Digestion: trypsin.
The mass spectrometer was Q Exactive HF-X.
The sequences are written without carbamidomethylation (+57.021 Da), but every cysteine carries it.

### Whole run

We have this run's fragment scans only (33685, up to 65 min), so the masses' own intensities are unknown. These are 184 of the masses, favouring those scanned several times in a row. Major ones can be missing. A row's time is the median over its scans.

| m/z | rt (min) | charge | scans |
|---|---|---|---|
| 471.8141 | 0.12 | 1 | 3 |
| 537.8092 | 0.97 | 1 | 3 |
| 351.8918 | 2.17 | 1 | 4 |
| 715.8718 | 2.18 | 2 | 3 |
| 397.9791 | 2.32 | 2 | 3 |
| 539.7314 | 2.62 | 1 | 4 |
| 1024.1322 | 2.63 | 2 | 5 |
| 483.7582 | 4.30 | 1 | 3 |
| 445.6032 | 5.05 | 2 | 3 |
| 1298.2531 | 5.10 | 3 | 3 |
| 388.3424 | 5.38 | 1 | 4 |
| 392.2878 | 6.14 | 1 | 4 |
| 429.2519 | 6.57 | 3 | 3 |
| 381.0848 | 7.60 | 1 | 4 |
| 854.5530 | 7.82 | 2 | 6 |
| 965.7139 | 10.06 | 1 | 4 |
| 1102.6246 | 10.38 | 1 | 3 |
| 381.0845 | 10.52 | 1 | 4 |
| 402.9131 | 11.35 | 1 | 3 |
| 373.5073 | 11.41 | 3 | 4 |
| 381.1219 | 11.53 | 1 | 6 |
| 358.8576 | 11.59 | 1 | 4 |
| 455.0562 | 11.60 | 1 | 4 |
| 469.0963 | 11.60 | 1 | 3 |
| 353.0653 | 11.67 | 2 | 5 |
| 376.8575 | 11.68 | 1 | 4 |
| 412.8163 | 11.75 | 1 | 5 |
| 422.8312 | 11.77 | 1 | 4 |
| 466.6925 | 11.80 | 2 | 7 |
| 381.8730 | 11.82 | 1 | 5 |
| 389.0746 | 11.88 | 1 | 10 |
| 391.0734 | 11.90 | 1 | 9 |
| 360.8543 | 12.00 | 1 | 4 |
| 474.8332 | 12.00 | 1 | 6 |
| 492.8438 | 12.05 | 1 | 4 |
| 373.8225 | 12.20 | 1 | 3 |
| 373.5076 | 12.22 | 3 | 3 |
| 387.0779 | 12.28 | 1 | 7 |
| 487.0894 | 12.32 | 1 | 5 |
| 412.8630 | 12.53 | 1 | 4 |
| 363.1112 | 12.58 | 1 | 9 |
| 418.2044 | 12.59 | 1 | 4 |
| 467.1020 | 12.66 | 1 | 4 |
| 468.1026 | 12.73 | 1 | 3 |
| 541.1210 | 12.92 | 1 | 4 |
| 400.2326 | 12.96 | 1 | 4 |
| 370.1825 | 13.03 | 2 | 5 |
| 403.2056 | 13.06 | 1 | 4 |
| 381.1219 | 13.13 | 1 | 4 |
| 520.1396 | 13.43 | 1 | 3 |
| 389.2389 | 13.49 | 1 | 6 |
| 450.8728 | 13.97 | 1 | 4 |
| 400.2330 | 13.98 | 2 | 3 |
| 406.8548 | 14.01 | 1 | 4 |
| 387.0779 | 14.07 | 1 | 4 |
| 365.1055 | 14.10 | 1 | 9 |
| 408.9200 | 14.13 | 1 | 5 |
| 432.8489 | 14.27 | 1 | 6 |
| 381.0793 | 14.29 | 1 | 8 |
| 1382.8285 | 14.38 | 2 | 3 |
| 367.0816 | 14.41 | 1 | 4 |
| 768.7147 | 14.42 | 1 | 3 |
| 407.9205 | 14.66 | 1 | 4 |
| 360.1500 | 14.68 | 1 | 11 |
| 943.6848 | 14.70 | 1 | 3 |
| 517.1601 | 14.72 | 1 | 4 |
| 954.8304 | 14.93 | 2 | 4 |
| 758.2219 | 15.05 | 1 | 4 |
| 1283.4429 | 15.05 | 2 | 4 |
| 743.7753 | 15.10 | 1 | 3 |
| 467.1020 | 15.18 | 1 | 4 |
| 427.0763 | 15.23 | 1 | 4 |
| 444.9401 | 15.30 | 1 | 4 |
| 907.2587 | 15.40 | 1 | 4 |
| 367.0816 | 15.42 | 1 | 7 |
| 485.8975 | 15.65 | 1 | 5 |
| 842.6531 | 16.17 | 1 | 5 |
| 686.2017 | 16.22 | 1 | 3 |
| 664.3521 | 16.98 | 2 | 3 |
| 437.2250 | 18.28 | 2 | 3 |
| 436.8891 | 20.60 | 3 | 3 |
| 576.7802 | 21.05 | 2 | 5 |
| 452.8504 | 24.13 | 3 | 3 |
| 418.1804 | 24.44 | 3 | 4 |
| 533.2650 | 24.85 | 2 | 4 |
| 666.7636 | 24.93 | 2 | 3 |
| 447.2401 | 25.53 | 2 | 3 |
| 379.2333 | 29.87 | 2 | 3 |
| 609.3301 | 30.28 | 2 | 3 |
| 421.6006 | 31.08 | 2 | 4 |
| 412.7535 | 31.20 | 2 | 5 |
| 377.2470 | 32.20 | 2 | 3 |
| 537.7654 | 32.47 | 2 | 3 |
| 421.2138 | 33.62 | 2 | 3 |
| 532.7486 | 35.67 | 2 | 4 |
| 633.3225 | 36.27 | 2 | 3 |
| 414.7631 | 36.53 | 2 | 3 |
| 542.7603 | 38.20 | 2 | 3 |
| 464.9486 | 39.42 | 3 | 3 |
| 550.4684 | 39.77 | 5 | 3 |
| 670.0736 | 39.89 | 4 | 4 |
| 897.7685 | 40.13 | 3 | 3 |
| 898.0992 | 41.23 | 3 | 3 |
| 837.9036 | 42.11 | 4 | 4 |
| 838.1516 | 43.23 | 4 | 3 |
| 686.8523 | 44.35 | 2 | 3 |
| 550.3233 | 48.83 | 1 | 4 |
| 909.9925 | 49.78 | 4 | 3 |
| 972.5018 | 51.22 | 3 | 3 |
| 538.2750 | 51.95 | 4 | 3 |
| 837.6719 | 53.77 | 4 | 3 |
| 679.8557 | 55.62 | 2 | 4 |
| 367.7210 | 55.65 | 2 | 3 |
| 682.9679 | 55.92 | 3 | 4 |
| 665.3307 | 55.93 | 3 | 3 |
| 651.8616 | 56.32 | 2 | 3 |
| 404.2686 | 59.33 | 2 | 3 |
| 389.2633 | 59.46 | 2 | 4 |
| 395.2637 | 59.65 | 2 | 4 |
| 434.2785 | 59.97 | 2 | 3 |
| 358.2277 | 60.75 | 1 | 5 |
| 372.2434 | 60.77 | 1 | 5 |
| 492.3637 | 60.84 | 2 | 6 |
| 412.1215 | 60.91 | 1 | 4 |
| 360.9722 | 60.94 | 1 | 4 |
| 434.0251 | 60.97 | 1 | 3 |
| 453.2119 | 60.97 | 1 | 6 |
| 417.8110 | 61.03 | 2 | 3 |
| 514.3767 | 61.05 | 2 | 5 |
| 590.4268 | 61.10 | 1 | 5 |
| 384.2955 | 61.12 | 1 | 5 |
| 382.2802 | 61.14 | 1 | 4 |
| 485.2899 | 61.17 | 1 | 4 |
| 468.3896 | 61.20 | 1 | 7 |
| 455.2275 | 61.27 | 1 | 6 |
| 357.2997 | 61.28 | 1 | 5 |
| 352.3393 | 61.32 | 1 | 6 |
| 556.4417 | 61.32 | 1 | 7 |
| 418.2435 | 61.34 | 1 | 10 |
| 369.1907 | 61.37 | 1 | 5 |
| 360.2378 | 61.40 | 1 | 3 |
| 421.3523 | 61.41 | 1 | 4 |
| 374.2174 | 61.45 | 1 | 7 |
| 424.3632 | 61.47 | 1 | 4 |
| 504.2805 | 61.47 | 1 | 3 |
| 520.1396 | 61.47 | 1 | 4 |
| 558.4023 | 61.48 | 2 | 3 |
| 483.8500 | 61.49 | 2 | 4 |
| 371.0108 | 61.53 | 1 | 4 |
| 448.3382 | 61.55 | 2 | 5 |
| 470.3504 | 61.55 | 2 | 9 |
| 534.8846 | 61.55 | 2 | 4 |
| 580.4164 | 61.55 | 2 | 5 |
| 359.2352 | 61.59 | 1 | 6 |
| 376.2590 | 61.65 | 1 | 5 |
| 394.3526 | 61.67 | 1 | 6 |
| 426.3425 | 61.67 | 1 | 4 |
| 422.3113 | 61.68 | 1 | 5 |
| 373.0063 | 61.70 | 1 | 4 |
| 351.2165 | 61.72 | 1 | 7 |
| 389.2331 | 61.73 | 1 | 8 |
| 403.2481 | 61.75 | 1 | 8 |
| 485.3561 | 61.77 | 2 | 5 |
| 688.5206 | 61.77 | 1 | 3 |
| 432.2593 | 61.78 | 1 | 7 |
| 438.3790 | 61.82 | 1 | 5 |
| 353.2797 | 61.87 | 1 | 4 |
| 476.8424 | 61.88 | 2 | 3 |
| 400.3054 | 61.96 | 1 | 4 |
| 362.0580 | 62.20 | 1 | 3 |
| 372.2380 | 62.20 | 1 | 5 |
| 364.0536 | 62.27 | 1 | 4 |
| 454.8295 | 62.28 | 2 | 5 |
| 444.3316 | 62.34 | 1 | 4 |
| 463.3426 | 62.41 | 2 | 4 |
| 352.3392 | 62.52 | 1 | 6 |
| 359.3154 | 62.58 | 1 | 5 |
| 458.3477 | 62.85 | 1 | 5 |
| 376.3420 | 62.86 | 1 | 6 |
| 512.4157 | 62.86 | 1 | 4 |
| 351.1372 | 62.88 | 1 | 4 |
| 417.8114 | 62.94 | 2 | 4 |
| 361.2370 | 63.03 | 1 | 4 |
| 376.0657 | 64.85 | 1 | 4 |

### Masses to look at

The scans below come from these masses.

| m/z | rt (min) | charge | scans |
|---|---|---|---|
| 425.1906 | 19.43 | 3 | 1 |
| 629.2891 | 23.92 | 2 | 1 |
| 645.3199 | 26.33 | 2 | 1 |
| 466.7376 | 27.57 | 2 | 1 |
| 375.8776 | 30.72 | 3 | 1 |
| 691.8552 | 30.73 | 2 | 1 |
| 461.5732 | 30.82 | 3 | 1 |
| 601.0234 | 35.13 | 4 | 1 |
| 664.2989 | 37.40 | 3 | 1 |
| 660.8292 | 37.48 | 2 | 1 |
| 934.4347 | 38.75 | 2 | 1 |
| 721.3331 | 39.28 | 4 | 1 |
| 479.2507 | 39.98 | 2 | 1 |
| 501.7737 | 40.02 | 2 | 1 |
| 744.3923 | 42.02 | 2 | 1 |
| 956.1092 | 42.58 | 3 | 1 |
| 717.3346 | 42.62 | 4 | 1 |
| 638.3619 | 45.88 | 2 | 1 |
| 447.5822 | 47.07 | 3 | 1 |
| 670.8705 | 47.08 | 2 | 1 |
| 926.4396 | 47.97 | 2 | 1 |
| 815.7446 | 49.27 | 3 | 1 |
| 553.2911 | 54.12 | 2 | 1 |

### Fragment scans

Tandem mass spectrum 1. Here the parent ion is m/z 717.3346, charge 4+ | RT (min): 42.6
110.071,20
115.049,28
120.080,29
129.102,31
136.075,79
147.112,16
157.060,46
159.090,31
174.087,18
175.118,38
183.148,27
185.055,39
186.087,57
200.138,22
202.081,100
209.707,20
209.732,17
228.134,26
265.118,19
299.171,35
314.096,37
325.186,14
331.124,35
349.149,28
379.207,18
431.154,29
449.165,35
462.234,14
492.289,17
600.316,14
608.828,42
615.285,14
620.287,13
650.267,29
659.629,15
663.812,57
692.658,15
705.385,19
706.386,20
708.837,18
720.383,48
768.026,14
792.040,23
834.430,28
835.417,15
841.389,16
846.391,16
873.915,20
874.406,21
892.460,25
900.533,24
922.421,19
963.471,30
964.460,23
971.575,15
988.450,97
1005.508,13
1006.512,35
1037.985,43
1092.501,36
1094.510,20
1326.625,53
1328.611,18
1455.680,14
Matched peaks:
175.118  y1 +R
379.207  y3 +GF
492.289  y4 +L
720.383  y6 +PM
834.430  y7 +N
963.471  y8 +E
1092.501  y9 +E
615.285  y10^2 +H
1326.625  y11 +P
663.812  y11^2
1455.680  y12 +E
873.915  y14^2 +KY
988.450  y17^2 +GGD
1037.985  y18^2 +V
1094.510  y19^2 +L
768.026  y20^3 +N
202.081  b2 +SN
331.124  b3 +E
922.421  y15-H2O^2
185.055  b2-NH3
314.096  b3-NH3
174.087  a2
115.049  int GG
186.087  int AN
200.138  int NL-CO
228.134  int NL
299.171  int ANL
349.149  int YAN
462.234  int YANL
110.071  H immonium
120.080  F immonium
136.075  Y immonium
Likeliest peptide: SNEYANLVGGDKYEPHEENPMLGFR - high, 99%

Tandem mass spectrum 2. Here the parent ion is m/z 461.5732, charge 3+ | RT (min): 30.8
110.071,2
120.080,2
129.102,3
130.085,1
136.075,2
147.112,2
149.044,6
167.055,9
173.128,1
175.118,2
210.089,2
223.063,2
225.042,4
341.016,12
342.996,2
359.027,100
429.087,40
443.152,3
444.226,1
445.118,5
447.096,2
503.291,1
Matched peaks:
175.118  y1 +R
503.291  y4 +QSL
110.071  H immonium
Likeliest peptide: DHIVQSAEQSLR - low, 60%

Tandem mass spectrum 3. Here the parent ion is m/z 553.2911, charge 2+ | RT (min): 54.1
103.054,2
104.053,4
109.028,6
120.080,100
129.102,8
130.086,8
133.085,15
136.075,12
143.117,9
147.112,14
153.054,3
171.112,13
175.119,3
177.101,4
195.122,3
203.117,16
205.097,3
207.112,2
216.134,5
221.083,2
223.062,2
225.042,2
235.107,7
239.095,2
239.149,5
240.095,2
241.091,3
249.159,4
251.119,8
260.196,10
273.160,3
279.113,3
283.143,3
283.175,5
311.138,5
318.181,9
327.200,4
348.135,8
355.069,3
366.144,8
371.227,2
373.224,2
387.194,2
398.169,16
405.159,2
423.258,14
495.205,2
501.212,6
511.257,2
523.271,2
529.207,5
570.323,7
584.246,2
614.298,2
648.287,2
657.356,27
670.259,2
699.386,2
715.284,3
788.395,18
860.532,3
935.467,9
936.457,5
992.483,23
Matched peaks:
147.112  y1 +K
260.196  y2 +I
423.258  y3 +Y
570.323  y4 +F
657.356  y5 +S
788.395  y6 +M
935.467  y7 +F
992.483  y8 +G
171.112  b2 +LG
318.181  b3 +F
129.102  y1-H2O
130.086  y1-NH3
143.117  a2
177.101  int GF-CO
205.097  int GF
207.112  int SF-CO
235.107  int SF
251.119  int FM-CO
279.113  int FM
283.143  int FY-CO
311.138  int FY
348.135  int FMS-H2O
366.144  int FMS
398.169  int SFY
529.207  int MSFY
104.053  M immonium
120.080  F immonium
136.075  Y immonium
Likeliest peptide: LGFMSFYIK - high, 99%

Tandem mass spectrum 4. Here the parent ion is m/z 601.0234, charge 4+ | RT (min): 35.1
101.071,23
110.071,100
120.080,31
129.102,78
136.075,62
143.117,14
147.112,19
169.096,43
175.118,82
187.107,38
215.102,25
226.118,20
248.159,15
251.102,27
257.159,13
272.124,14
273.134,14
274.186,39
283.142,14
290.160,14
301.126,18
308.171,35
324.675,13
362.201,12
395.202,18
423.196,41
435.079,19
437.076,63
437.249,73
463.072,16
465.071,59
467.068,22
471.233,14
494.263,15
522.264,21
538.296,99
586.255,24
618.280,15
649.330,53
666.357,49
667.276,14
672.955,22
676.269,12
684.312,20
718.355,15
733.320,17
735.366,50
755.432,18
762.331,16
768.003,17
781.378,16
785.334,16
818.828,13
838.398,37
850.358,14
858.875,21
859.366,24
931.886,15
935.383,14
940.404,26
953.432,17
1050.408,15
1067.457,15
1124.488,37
Matched peaks:
175.118  y1 +R
274.186  y2 +V
437.249  y3 +Y
538.296  y4 +T
666.357  y5 +Q
781.378  y6 +D
838.398  y7 +G
953.432  y8 +D
1067.457  y9 +N
1124.488  y10 +G
684.312  y12^2 +DK
785.334  y14^2 +SD
858.875  y15^2 +F
940.404  y16^2 +Y
672.955  y17^3 +H
768.003  y20^3 +DGL
215.102  b2 +VD
272.124  b3 +G
522.264  b5 +LH
257.159  y2-NH3
649.330  y5-NH3
324.675  y5-H2O^2
618.280  y11-NH3^2
733.320  y13-NH3^2
850.358  y15-NH3^2
931.886  y16-NH3^2
859.366  b16-H2O^2
187.107  a2
273.134  int HY-CO
301.126  int HY
308.171  int GLH
423.196  int DGLH
471.233  int GLHY
101.071  Q immonium
110.071  H immonium
120.080  F immonium
136.075  Y immonium
Likeliest peptide: VDGLHYFSDDKGNDGDQTYVR - high, 99%

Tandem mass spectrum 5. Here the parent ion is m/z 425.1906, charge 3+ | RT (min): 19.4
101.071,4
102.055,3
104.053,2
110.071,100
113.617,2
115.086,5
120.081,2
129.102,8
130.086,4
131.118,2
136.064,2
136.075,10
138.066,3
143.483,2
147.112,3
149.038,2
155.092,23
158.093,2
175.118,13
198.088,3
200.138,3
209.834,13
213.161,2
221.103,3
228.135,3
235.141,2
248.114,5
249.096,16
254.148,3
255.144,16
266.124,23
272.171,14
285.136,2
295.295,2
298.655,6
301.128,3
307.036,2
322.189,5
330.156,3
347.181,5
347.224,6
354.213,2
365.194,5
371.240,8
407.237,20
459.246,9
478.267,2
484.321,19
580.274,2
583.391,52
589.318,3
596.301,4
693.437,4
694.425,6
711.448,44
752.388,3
Matched peaks:
175.118  y1 +R
322.189  y2 +F
459.246  y3 +H
596.301  y4 +H
298.655  y4^2
752.388  y6 +GV
158.093  y1-NH3
102.055  E immonium
104.053  M immonium
110.071  H immonium
120.081  F immonium
Likeliest peptide: MNM(+15.99)EGVHHFR - medium, 70% or M(+15.99)NMEGVHHFR - very low, 25%
Likely interfering peptide: HQVIVPR (2+, m/z 424.76): b2 266.124, y2 272.171, b3 365.194, y3 371.240, y4 484.321, y5 583.391, y6 711.448

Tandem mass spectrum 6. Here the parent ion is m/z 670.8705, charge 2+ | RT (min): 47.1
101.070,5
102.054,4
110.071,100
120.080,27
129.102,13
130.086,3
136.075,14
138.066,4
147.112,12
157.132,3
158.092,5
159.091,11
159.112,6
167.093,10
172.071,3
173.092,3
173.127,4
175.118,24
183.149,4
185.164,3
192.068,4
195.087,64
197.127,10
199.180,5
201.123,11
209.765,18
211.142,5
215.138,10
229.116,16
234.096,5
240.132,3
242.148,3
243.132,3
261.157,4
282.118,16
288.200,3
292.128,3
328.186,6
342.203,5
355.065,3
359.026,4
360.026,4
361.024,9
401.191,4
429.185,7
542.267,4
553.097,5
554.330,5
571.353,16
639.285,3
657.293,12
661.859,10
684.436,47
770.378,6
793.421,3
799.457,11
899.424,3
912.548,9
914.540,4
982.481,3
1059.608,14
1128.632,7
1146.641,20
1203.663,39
Matched peaks:
175.118  y1 +R
571.353  y5
684.436  y6 +L
799.457  y7 +D
912.548  y8 +L
1059.608  y9 +F
1146.641  y10 +S
1203.663  y11 +G
195.087  b2 +HG
282.118  b3 +S
429.185  b4 +F
542.267  b5 +L
657.293  b6 +D
770.378  b7 +L
158.092  y1-NH3
554.330  y5-NH3
1128.632  y10-H2O
639.285  b6-H2O
167.093  a2
401.191  a4
661.859  prec-H2O^2
173.127  int LS-CO
183.149  int LP-CO
201.123  int LS
211.142  int LP
229.116  int LD
261.157  int FL
292.128  int GSF
342.203  int LDL
110.071  H immonium
120.080  F immonium
Likeliest peptide: HGSFLDLPLSVR - high, 99%

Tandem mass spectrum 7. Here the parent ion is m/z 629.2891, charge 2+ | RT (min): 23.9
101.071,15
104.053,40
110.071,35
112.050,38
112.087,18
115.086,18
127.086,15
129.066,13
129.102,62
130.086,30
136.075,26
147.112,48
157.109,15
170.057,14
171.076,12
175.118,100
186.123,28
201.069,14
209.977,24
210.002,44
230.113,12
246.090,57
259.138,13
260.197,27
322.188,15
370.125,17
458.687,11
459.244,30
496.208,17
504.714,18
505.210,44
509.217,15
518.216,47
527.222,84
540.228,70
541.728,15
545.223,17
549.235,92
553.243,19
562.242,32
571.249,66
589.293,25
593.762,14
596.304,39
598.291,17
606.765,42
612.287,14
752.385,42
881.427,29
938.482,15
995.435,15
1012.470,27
Matched peaks:
175.118  y1 +R
322.188  y2 +F
459.244  y3 +H
596.304  y4 +H
752.385  y6 +GV
881.427  y7 +E
1012.470  y8 +M
246.090  b2 +MN
157.109  y1-H2O
995.435  y8-NH3
104.053  M immonium
110.071  H immonium
112.087  R-NH3 immonium
Likeliest peptide: MNMEGVHHFR - fairly high, 90%

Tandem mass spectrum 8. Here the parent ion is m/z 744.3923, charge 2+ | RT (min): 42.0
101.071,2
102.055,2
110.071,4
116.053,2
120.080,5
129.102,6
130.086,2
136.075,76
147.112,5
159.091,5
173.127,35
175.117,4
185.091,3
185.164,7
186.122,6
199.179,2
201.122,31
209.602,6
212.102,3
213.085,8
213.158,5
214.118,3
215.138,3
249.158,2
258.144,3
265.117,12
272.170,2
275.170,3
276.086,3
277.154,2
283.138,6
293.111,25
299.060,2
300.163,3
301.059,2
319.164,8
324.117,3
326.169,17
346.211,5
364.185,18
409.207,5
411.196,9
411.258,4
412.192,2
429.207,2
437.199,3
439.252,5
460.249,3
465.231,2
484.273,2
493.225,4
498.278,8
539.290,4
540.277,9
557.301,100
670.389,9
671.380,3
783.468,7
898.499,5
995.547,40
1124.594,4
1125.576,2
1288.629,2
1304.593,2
Matched peaks:
147.112  y1 +K
275.170  y2 +Q
346.211  y3 +A
460.249  y4 +N
557.301  y5 +P
670.389  y6 +I
783.468  y7 +L
898.499  y8 +D
995.547  y9 +P
498.278  y9^2
1124.594  y10 +E
201.122  b2 +SL
364.185  b3 +Y
493.225  b4 +E
129.102  y1-H2O
130.086  y1-NH3
258.144  y2-NH3
540.277  y5-NH3
173.127  a2
465.231  a4
185.091  int PD-CO
212.102  int PN
213.085  int PD
249.158  int LY-CO
265.117  int YE-CO
277.154  int LY
283.138  int PNA
293.111  int YE
326.169  int PDL
411.196  int PNAQ
439.252  int PDLI
101.071  Q immonium
102.055  E immonium
136.075  Y immonium
Likeliest peptide: SLYEPDLIPNAQK - high, 99%

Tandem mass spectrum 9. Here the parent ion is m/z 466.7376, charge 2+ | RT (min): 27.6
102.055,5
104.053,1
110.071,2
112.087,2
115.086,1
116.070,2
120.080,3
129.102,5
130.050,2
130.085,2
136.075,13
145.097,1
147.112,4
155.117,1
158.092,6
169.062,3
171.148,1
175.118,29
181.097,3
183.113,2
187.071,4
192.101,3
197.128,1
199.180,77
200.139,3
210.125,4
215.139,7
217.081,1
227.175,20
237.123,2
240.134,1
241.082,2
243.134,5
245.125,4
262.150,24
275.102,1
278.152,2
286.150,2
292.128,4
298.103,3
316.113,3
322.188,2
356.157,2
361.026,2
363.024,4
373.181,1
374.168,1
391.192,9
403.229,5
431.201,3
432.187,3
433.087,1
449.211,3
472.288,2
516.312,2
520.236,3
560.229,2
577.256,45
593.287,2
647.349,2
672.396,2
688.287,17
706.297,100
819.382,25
Matched peaks:
175.118  y1 +R
262.150  y2 +S
391.192  y3 +E
520.236  y4 +E
577.256  y5 +G
706.297  y6 +E
819.382  y7 +L
227.175  b2 +LL
158.092  y1-NH3
245.125  y2-NH3
373.181  y3-H2O
374.168  y3-NH3
560.229  y5-NH3
688.287  y6-H2O
199.180  a2
169.062  int EG-H2O
187.071  int EG
215.139  int LE-CO
217.081  int ES
243.134  int LE
298.103  int EGE-H2O
316.113  int EGE
102.055  E immonium
112.087  R-NH3 immonium
Likeliest peptide: LLEGEESR - high, 99%

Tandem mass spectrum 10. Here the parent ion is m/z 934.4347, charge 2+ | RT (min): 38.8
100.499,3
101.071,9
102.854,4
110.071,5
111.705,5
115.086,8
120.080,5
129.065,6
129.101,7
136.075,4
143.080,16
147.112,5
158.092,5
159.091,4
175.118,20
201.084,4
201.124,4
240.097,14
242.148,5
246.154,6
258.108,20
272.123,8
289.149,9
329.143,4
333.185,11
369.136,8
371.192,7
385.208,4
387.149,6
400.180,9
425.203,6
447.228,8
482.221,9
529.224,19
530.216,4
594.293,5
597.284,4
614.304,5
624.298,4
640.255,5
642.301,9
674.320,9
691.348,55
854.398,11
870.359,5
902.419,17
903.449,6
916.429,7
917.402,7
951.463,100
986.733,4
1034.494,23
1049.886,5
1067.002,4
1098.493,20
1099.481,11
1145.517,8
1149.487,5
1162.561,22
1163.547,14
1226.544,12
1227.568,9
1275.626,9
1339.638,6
Matched peaks:
175.118  y1 +R
246.154  y2 +A
333.185  y3 +S
447.228  y4 +N
594.293  y5 +F
691.348  y6 +P
951.463  y8 +PY
1098.493  y9 +M(+15.99)
1226.544  y10 +Q
1339.638  y11 +L
143.080  b2 +AA
272.123  b3 +E
400.180  b4 +Q
529.224  b5 +E
642.301  b6 +L
917.402  b8 +QM(+15.99)
158.092  y1-NH3
674.320  y6-NH3
1034.494  y9-CH4SO
1162.561  y10-CH4SO
854.398  y14-H2O^2
624.298  b6-H2O
115.086  a2
201.084  int AE
240.097  int EQ-H2O
242.148  int LQ
258.108  int EQ
329.143  int AEQ
369.136  int EQE-H2O
371.192  int QEL
387.149  int EQE
101.071  Q immonium
120.080  F immonium
136.075  Y immonium
Likeliest peptide: AAEQELQM(+15.99)PYPFNSAR - high, 99%

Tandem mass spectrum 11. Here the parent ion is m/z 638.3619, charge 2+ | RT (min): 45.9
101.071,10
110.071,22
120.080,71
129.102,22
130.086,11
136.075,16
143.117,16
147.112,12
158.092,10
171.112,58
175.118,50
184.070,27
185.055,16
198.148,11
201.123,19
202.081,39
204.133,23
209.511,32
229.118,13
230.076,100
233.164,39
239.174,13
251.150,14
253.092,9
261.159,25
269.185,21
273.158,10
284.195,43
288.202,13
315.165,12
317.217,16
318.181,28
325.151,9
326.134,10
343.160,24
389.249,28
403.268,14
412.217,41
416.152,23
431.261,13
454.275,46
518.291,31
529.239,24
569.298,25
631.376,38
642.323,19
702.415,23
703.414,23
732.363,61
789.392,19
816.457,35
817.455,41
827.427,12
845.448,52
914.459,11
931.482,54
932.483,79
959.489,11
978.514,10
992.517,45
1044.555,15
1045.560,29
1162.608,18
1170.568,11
Matched peaks:
147.112  y1 +K
204.133  y2 +G
317.217  y3 +L
454.275  y4 +H
569.298  y5 +D
732.363  y6 +Y
845.448  y7 +L
992.517  y8 +F
1162.608  y10 +GL
171.112  b2 +IG
284.195  b3 +L
431.261  b4 +F
959.489  b8
129.102  y1-H2O
130.086  y1-NH3
827.427  y7-H2O
143.117  a2
403.268  a4
318.181  int GLF
416.152  int YDH
529.239  int LYDH
110.071  H immonium
120.080  F immonium
136.075  Y immonium
Likeliest peptide: IGLFLYDHLGK - fairly high, 90%
Likely interfering peptide: NDLDNALETLR (2+, m/z 637.32): y1 175.118, b2 230.076, y2 288.202, b3 343.160, y3 389.249, y4 518.291, y5 631.376, y6 702.415, y7 816.457, y8 931.482, y9 1044.555

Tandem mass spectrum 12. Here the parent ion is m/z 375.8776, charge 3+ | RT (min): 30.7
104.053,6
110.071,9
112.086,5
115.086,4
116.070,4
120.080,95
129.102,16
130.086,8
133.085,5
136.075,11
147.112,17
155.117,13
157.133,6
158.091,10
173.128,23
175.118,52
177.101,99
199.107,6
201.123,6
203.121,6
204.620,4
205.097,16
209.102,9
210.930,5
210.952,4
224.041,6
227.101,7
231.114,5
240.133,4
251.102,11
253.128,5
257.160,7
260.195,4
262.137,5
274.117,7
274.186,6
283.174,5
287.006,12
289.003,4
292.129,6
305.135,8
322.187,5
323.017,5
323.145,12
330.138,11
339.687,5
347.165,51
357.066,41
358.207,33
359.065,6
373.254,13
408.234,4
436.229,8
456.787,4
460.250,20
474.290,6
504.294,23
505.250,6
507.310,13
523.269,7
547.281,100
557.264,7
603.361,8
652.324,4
Matched peaks:
175.118  y1 +R
274.186  y2 +V
373.254  y3 +V
504.294  y4 +M
603.361  y5 +V
209.102  b2 +HA
323.145  b3 +N
436.229  b4 +I
262.137  b5^2 +S
158.091  y1-NH3
257.160  y2-NH3
305.135  b3-H2O
505.250  b5-H2O
253.128  b5-H2O^2
408.234  a4
104.053  M immonium
110.071  H immonium
112.086  R-NH3 immonium
Likeliest peptide: HANISVMVVR - high, 99%

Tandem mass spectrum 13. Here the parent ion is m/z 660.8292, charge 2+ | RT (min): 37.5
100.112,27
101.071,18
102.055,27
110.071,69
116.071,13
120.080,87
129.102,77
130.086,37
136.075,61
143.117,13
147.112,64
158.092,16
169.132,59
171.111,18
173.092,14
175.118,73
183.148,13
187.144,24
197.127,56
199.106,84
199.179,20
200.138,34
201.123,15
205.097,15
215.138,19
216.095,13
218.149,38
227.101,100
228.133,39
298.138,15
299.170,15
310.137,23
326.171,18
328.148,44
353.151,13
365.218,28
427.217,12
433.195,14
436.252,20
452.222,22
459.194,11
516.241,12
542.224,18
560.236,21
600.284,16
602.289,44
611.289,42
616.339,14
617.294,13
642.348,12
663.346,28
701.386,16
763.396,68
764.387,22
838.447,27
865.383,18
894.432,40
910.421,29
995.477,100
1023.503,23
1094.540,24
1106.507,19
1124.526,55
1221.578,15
Matched peaks:
147.112  y1 +K
218.149  y2 +A
365.218  y3 +F
436.252  y4 +A
763.396  y7 +TPE
894.432  y8 +M
995.477  y9 +T
1124.526  y10 +E
1221.578  y11 +P
611.289  y11^2
197.127  b2 +VP
326.171  b3 +E
427.217  b4 +T
129.102  y1-H2O
130.086  y1-NH3
200.138  y2-H2O
201.123  y2-NH3
1106.507  y10-H2O
602.289  y11-H2O^2
169.132  a2
298.138  int PEA
310.137  int PET-H2O
328.148  int PET
516.241  int PEAFA
560.236  int PETMT
102.055  E immonium
120.080  F immonium
Likeliest peptide: VPETMTPEAFAK - high, 99%

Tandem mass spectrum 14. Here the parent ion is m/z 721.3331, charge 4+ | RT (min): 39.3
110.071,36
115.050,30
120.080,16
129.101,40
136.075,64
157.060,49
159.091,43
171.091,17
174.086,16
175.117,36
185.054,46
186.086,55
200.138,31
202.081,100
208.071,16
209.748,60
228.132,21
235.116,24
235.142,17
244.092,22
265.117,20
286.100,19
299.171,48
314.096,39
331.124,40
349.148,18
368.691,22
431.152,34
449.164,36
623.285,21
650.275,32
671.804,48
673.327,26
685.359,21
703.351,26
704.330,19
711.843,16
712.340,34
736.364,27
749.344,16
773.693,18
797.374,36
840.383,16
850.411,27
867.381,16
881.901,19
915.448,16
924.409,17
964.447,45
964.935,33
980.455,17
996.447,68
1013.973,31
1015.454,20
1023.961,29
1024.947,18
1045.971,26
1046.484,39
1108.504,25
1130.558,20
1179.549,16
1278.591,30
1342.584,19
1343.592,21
Against scan 1, this peptide measures about 15.99 Da heavier. Recurring here: that scan's b2, b3 and y1. Shifted by that mass, divided by the ion's charge: scan 1's y6 to 736.364, y7 to 850.411, y9 to 1108.504, y10^2 to 623.285, y11^2 to 671.804.
Matched peaks:
175.117  y1 +R
736.364  y6
368.691  y6^2
850.411  y7 +N
1108.504  y9 +EE
623.285  y10^2 +H
1342.584  y11 +P
671.804  y11^2
881.901  y14^2 +KYE
996.447  y17^2 +GGD
1045.971  y18^2 +V
202.081  b2 +SN
331.124  b3 +E
964.447  y17-CH4SO^2
1013.973  y18-CH4SO^2
185.054  b2-NH3
314.096  b3-NH3
174.086  a2
299.171  int ANL
349.148  int YAN
110.071  H immonium
120.080  F immonium
136.075  Y immonium
1343.592  y11 iso1
Likeliest peptide: SNEYANLVGGDKYEPHEENPM(+15.99)LGFR - fairly high, 90%

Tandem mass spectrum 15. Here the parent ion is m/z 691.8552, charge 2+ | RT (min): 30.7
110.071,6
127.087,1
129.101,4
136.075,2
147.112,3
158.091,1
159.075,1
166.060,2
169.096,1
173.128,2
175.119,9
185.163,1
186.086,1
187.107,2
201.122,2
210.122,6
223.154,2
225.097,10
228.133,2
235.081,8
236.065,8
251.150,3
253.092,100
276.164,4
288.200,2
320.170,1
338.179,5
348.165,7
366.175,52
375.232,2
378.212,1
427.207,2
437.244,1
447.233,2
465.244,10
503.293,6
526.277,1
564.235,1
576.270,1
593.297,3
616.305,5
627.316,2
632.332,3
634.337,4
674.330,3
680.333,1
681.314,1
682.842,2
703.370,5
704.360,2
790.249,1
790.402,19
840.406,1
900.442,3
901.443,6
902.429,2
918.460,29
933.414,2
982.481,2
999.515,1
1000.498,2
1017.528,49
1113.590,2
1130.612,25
Matched peaks:
175.119  y1 +R
288.200  y2 +L
375.232  y3 +S
503.293  y4 +Q
632.332  y5 +E
703.370  y6 +A
790.402  y7 +S
918.460  y8 +Q
1017.528  y9 +V
1130.612  y10 +I
634.337  y11^2 +H
253.092  b2 +DH
366.175  b3 +I
465.244  b4 +V
593.297  b5 +Q
680.333  b6 +S
158.091  y1-NH3
900.442  y8-H2O
999.515  y9-H2O
1000.498  y9-NH3
1113.590  y10-NH3
235.081  b2-H2O
348.165  b3-H2O
447.233  b4-H2O
576.270  b5-NH3
225.097  a2
338.179  a3
682.842  prec-H2O^2
159.075  int SA
173.128  int SL-CO
201.122  int SL
223.154  int HI-CO
228.133  int VQ
251.150  int HI
110.071  H immonium
Likeliest peptide: DHIVQSAEQSLR - high, 99%

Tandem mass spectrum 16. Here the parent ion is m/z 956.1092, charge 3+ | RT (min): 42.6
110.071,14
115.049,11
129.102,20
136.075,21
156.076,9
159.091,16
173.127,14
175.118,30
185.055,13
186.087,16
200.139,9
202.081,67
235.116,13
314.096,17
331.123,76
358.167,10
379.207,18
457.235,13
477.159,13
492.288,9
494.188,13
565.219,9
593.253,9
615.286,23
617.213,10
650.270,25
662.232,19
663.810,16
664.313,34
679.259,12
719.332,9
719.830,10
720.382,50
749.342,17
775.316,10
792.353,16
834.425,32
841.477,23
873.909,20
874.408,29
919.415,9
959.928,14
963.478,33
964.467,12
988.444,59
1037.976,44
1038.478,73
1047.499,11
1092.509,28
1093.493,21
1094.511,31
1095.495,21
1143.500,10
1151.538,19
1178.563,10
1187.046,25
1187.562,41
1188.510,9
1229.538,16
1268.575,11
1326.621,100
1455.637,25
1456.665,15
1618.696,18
Same neutral mass as scan 1, at another charge and at about the same time. Shared peaks include that scan's y9, y10^2, y11, y11^2, y14^2, y17^2, y18^2 and y19^2.
Matched peaks:
175.118  y1 +R
379.207  y3 +GF
492.288  y4 +L
720.382  y6 +PM
834.425  y7 +N
963.478  y8 +E
1092.509  y9 +E
615.286  y10^2 +H
1326.621  y11 +P
663.810  y11^2
1455.637  y12 +E
1618.696  y13 +Y
873.909  y14^2 +K
959.928  y16^2 +GD
988.444  y17^2 +G
1037.976  y18^2 +V
1094.511  y19^2 +L
1151.538  y20^2 +N
1187.046  y21^2 +A
1268.575  y22^2 +Y
202.081  b2 +SN
331.123  b3 +E
494.188  b4 +Y
565.219  b5 +A
679.259  b6 +N
792.353  b7 +L
719.332  y12-H2O^2
719.830  y12-NH3^2
1178.563  y21-NH3^2
185.055  b2-NH3
314.096  b3-NH3
477.159  b4-NH3
662.232  b6-NH3
775.316  b7-NH3
115.049  int GG
186.087  int AN
235.116  int PH
358.167  int GGDK
110.071  H immonium
136.075  Y immonium
874.408  y14^2 iso1
1038.478  y18^2 iso1
Likeliest peptide: SNEYANLVGGDKYEPHEENPMLGFR - high, 99%

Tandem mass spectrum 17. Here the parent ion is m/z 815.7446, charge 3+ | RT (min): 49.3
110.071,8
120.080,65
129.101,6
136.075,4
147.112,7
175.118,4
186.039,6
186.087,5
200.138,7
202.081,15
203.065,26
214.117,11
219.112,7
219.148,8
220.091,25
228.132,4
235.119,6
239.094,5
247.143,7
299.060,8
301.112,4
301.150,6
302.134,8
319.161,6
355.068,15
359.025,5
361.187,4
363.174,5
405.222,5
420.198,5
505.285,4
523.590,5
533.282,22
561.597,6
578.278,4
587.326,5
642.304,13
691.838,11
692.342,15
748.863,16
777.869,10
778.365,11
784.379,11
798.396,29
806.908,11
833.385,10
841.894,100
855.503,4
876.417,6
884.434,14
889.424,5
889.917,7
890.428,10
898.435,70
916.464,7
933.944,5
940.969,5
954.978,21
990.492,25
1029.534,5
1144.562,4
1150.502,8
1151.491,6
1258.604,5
Matched peaks:
220.091  y2 +NS
319.161  y3 +V
363.174  b4
420.198  b5 +G
533.282  b6 +I
578.278  b12^2
642.304  b13^2 +Q
691.838  b14^2 +V
748.863  b15^2 +N
784.379  b16^2 +A
841.894  b17^2 +D
898.435  b18^2 +L
954.978  b19^2 +L
990.492  b20^2 +A
202.081  y2-H2O
203.065  y2-NH3
301.150  y3-H2O
302.134  y3-NH3
798.396  y15-H2O^2
833.385  b17-NH3^2
889.424  b18-H2O^2
889.917  b18-NH3^2
505.285  a6
186.087  int NA
200.138  int QV-CO
214.117  int VN
219.112  int AF
219.148  int FV-CO
228.132  int QV
235.119  int PH
247.143  int FV
301.112  int NAD
361.187  int FVN
405.222  int PHGI
110.071  H immonium
120.080  F immonium
692.342  b14^2 iso1
Likeliest peptide: GAPHGIPTTHADQVNADLLAFVNS - high, 99%

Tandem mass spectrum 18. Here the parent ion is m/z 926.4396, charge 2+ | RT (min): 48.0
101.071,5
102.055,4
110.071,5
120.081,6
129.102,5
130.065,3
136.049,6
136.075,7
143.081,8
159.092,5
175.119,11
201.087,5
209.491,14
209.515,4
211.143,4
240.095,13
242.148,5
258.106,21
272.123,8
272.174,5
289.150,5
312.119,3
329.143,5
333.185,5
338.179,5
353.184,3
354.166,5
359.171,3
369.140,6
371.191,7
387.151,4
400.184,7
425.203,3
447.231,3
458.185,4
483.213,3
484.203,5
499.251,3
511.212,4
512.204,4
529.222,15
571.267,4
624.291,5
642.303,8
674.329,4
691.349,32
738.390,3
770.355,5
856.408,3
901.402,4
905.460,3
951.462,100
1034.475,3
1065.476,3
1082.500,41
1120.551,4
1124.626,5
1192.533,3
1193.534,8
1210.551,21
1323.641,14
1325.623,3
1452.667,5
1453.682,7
Compared with scan 10, the neutral mass is about 15.99 Da lighter. The peaks in common include that scan's b4, b5, b6, y1, y3, y4, y6 and y8. Moved by the same mass: that scan's b8 to 901.402, y9 to 1082.500, y10 to 1210.551, y11 to 1323.641.
Matched peaks:
175.119  y1 +R
333.185  y3 +SA
447.231  y4 +N
691.349  y6 +PF
951.462  y8 +PY
1082.500  y9 +M
1210.551  y10 +Q
1323.641  y11 +L
1452.667  y12 +E
143.081  b2 +AA
272.123  b3 +E
400.184  b4 +Q
529.222  b5 +E
642.303  b6 +L
770.355  b7 +Q
901.402  b8 +M
674.329  y6-NH3
1065.476  y9-NH3
1192.533  y10-H2O
1193.534  y10-NH3
511.212  b5-H2O
512.204  b5-NH3
624.291  b6-H2O
201.087  int AE
240.095  int EQ-H2O
242.148  int LQ
258.106  int EQ
329.143  int AEQ
359.171  int PFN
369.140  int EQE-H2O
371.191  int QEL
387.151  int EQE
458.185  int AEQE
499.251  int QELQ
101.071  Q immonium
102.055  E immonium
120.081  F immonium
136.075  Y immonium
1453.682  y12 iso1
Likeliest peptide: AAEQELQMPYPFNSAR - high, 99%

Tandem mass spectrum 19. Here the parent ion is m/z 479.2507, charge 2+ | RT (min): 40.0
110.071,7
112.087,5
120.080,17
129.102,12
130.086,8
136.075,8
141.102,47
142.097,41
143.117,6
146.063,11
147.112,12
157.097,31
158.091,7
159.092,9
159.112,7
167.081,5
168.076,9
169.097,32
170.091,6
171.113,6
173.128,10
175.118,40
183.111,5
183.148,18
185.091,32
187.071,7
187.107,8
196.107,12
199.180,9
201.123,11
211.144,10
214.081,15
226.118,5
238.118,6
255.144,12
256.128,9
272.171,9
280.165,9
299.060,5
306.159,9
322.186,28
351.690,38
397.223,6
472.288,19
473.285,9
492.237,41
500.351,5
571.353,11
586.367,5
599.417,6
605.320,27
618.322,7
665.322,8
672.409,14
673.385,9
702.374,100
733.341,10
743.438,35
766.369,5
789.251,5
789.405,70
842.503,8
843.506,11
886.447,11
Matched peaks:
175.118  y1 +R
306.159  y2 +M
492.237  y3 +W
605.320  y4 +L
702.374  y5 +P
351.690  y5^2
789.405  y6 +S
169.097  b2 +AP
256.128  b3 +S
158.091  y1-NH3
238.118  b3-H2O
141.102  a2
157.097  int PS-CO
167.081  int PS-H2O
183.148  int PL-CO
185.091  int PS
211.144  int PL
397.223  int PLW
112.087  R-NH3 immonium
159.092  W immonium
Likeliest peptide: APSPLWMR - high, 99%

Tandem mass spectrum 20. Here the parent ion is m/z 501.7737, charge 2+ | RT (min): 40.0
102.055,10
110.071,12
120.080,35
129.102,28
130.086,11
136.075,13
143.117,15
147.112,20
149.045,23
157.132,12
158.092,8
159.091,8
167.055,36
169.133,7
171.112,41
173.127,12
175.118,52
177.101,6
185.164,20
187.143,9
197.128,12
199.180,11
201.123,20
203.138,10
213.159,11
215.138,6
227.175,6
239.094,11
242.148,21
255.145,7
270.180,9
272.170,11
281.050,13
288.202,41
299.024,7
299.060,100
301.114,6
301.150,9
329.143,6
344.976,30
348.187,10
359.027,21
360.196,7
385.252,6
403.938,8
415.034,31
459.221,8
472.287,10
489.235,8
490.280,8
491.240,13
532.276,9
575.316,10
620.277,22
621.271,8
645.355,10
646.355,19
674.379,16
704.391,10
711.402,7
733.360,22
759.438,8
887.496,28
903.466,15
Matched peaks:
175.118  y1 +R
360.196  y3 +AN
491.240  y4 +M
620.277  y5 +E
733.360  y6 +L
903.466  y8 +GL
270.180  b3 +VGL
158.092  y1-NH3
129.102  a2
102.055  E immonium
Likeliest peptide: VGLLEMANR - high, 99%

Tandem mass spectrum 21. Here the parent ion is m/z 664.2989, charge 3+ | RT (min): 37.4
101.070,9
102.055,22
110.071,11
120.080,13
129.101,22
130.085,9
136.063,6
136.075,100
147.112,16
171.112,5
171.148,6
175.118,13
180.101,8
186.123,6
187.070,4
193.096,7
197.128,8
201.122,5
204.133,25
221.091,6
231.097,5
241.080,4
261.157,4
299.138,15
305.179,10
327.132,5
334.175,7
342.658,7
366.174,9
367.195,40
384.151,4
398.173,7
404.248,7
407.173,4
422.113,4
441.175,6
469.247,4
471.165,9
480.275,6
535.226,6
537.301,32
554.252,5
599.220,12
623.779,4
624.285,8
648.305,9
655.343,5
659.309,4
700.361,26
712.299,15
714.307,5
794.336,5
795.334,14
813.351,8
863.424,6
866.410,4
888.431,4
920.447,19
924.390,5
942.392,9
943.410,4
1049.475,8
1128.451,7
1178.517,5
Matched peaks:
147.112  y1 +K
204.133  y2 +G
367.195  y3 +Y
480.275  y4 +I
537.301  y5 +G
700.361  y6 +Y
863.424  y7 +Y
920.447  y8 +G
1049.475  y9 +E
1178.517  y10 +E
471.165  b4
599.220  b5 +Q
712.299  b6 +L
813.351  b7 +T
942.392  b8 +E
1128.451  b10 +EG
129.101  y1-H2O
130.085  y1-NH3
186.123  y2-H2O
535.226  b5-CH4SO
648.305  b6-CH4SO
795.334  b7-H2O
398.173  b7-H2O^2
924.390  b8-H2O
171.112  int GI
187.070  int DA
193.096  int GY-CO
221.091  int GY
231.097  int TE
299.138  int YY-CO
327.132  int YY
334.175  int YGI
384.151  int GYY
441.175  int GYYG
101.070  Q immonium
102.055  E immonium
110.071  H immonium
136.075  Y immonium
Likeliest peptide: M(+15.99)DAHQLTEEGYYGIYGK - high, 99%

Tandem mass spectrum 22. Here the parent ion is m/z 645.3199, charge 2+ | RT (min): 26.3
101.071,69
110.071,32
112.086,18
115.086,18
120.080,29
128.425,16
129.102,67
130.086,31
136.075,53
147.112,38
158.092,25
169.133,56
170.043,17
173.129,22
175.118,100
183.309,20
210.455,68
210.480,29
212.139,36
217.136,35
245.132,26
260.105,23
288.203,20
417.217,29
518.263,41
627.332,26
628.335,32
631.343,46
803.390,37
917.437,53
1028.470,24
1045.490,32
Matched peaks:
175.118  y1 +R
417.217  y3 +QN
518.263  y4 +T
631.343  y5 +L
803.390  y7 +GD
917.437  y8 +N
1045.490  y9 +Q
245.132  b2 +LM
158.092  y1-NH3
1028.470  y9-NH3
217.136  a2
101.071  Q immonium
112.086  R-NH3 immonium
Likeliest peptide: LMQNGDLTQNR - high, 99%

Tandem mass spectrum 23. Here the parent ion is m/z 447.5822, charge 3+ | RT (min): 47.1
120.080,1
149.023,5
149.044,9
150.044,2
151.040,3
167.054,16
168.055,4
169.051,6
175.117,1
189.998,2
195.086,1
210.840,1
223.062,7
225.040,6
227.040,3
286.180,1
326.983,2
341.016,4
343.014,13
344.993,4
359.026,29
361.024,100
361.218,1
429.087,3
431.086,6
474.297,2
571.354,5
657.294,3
The same neutral mass as scan 6, in a different charge state and at about the same time. Recurring here: that scan's b2, b6, y1 and y5.
Matched peaks:
175.117  y1 +R
361.218  y3 +SV
474.297  y4 +L
571.354  y5 +P
286.180  y5^2
195.086  b2 +HG
657.294  b6
120.080  F immonium
Likeliest peptide: HGSFLDLPLSVR - fairly high, 90%

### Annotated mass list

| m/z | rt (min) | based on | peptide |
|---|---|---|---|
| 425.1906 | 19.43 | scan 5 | MNM(+15.99)EGVHHFR (site uncertain) |
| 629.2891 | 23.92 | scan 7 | MNMEGVHHFR |
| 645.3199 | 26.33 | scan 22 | LMQNGDLTQNR |
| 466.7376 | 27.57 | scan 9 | LLEGEESR |
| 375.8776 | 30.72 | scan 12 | HANISVMVVR |
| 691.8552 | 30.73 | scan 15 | DHIVQSAEQSLR |
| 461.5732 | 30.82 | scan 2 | DHIVQSAEQSLR (uncertain) |
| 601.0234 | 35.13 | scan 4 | VDGLHYFSDDKGNDGDQTYVR |
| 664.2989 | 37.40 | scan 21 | M(+15.99)DAHQLTEEGYYGIYGK |
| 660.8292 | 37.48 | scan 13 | VPETMTPEAFAK |
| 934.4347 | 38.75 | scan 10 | AAEQELQM(+15.99)PYPFNSAR |
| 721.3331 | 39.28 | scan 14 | SNEYANLVGGDKYEPHEENPM(+15.99)LGFR |
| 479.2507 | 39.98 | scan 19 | APSPLWMR |
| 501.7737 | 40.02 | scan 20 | VGLLEMANR |
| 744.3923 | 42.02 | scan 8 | SLYEPDLIPNAQK |
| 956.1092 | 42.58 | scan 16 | SNEYANLVGGDKYEPHEENPMLGFR |
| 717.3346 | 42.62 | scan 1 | SNEYANLVGGDKYEPHEENPMLGFR |
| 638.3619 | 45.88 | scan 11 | IGLFLYDHLGK |
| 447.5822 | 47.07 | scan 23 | HGSFLDLPLSVR |
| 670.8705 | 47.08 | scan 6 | HGSFLDLPLSVR |
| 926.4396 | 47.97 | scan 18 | AAEQELQMPYPFNSAR |
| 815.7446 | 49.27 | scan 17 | GAPHGIPTTHADQVNADLLAFVNS |
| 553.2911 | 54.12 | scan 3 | LGFMSFYIK |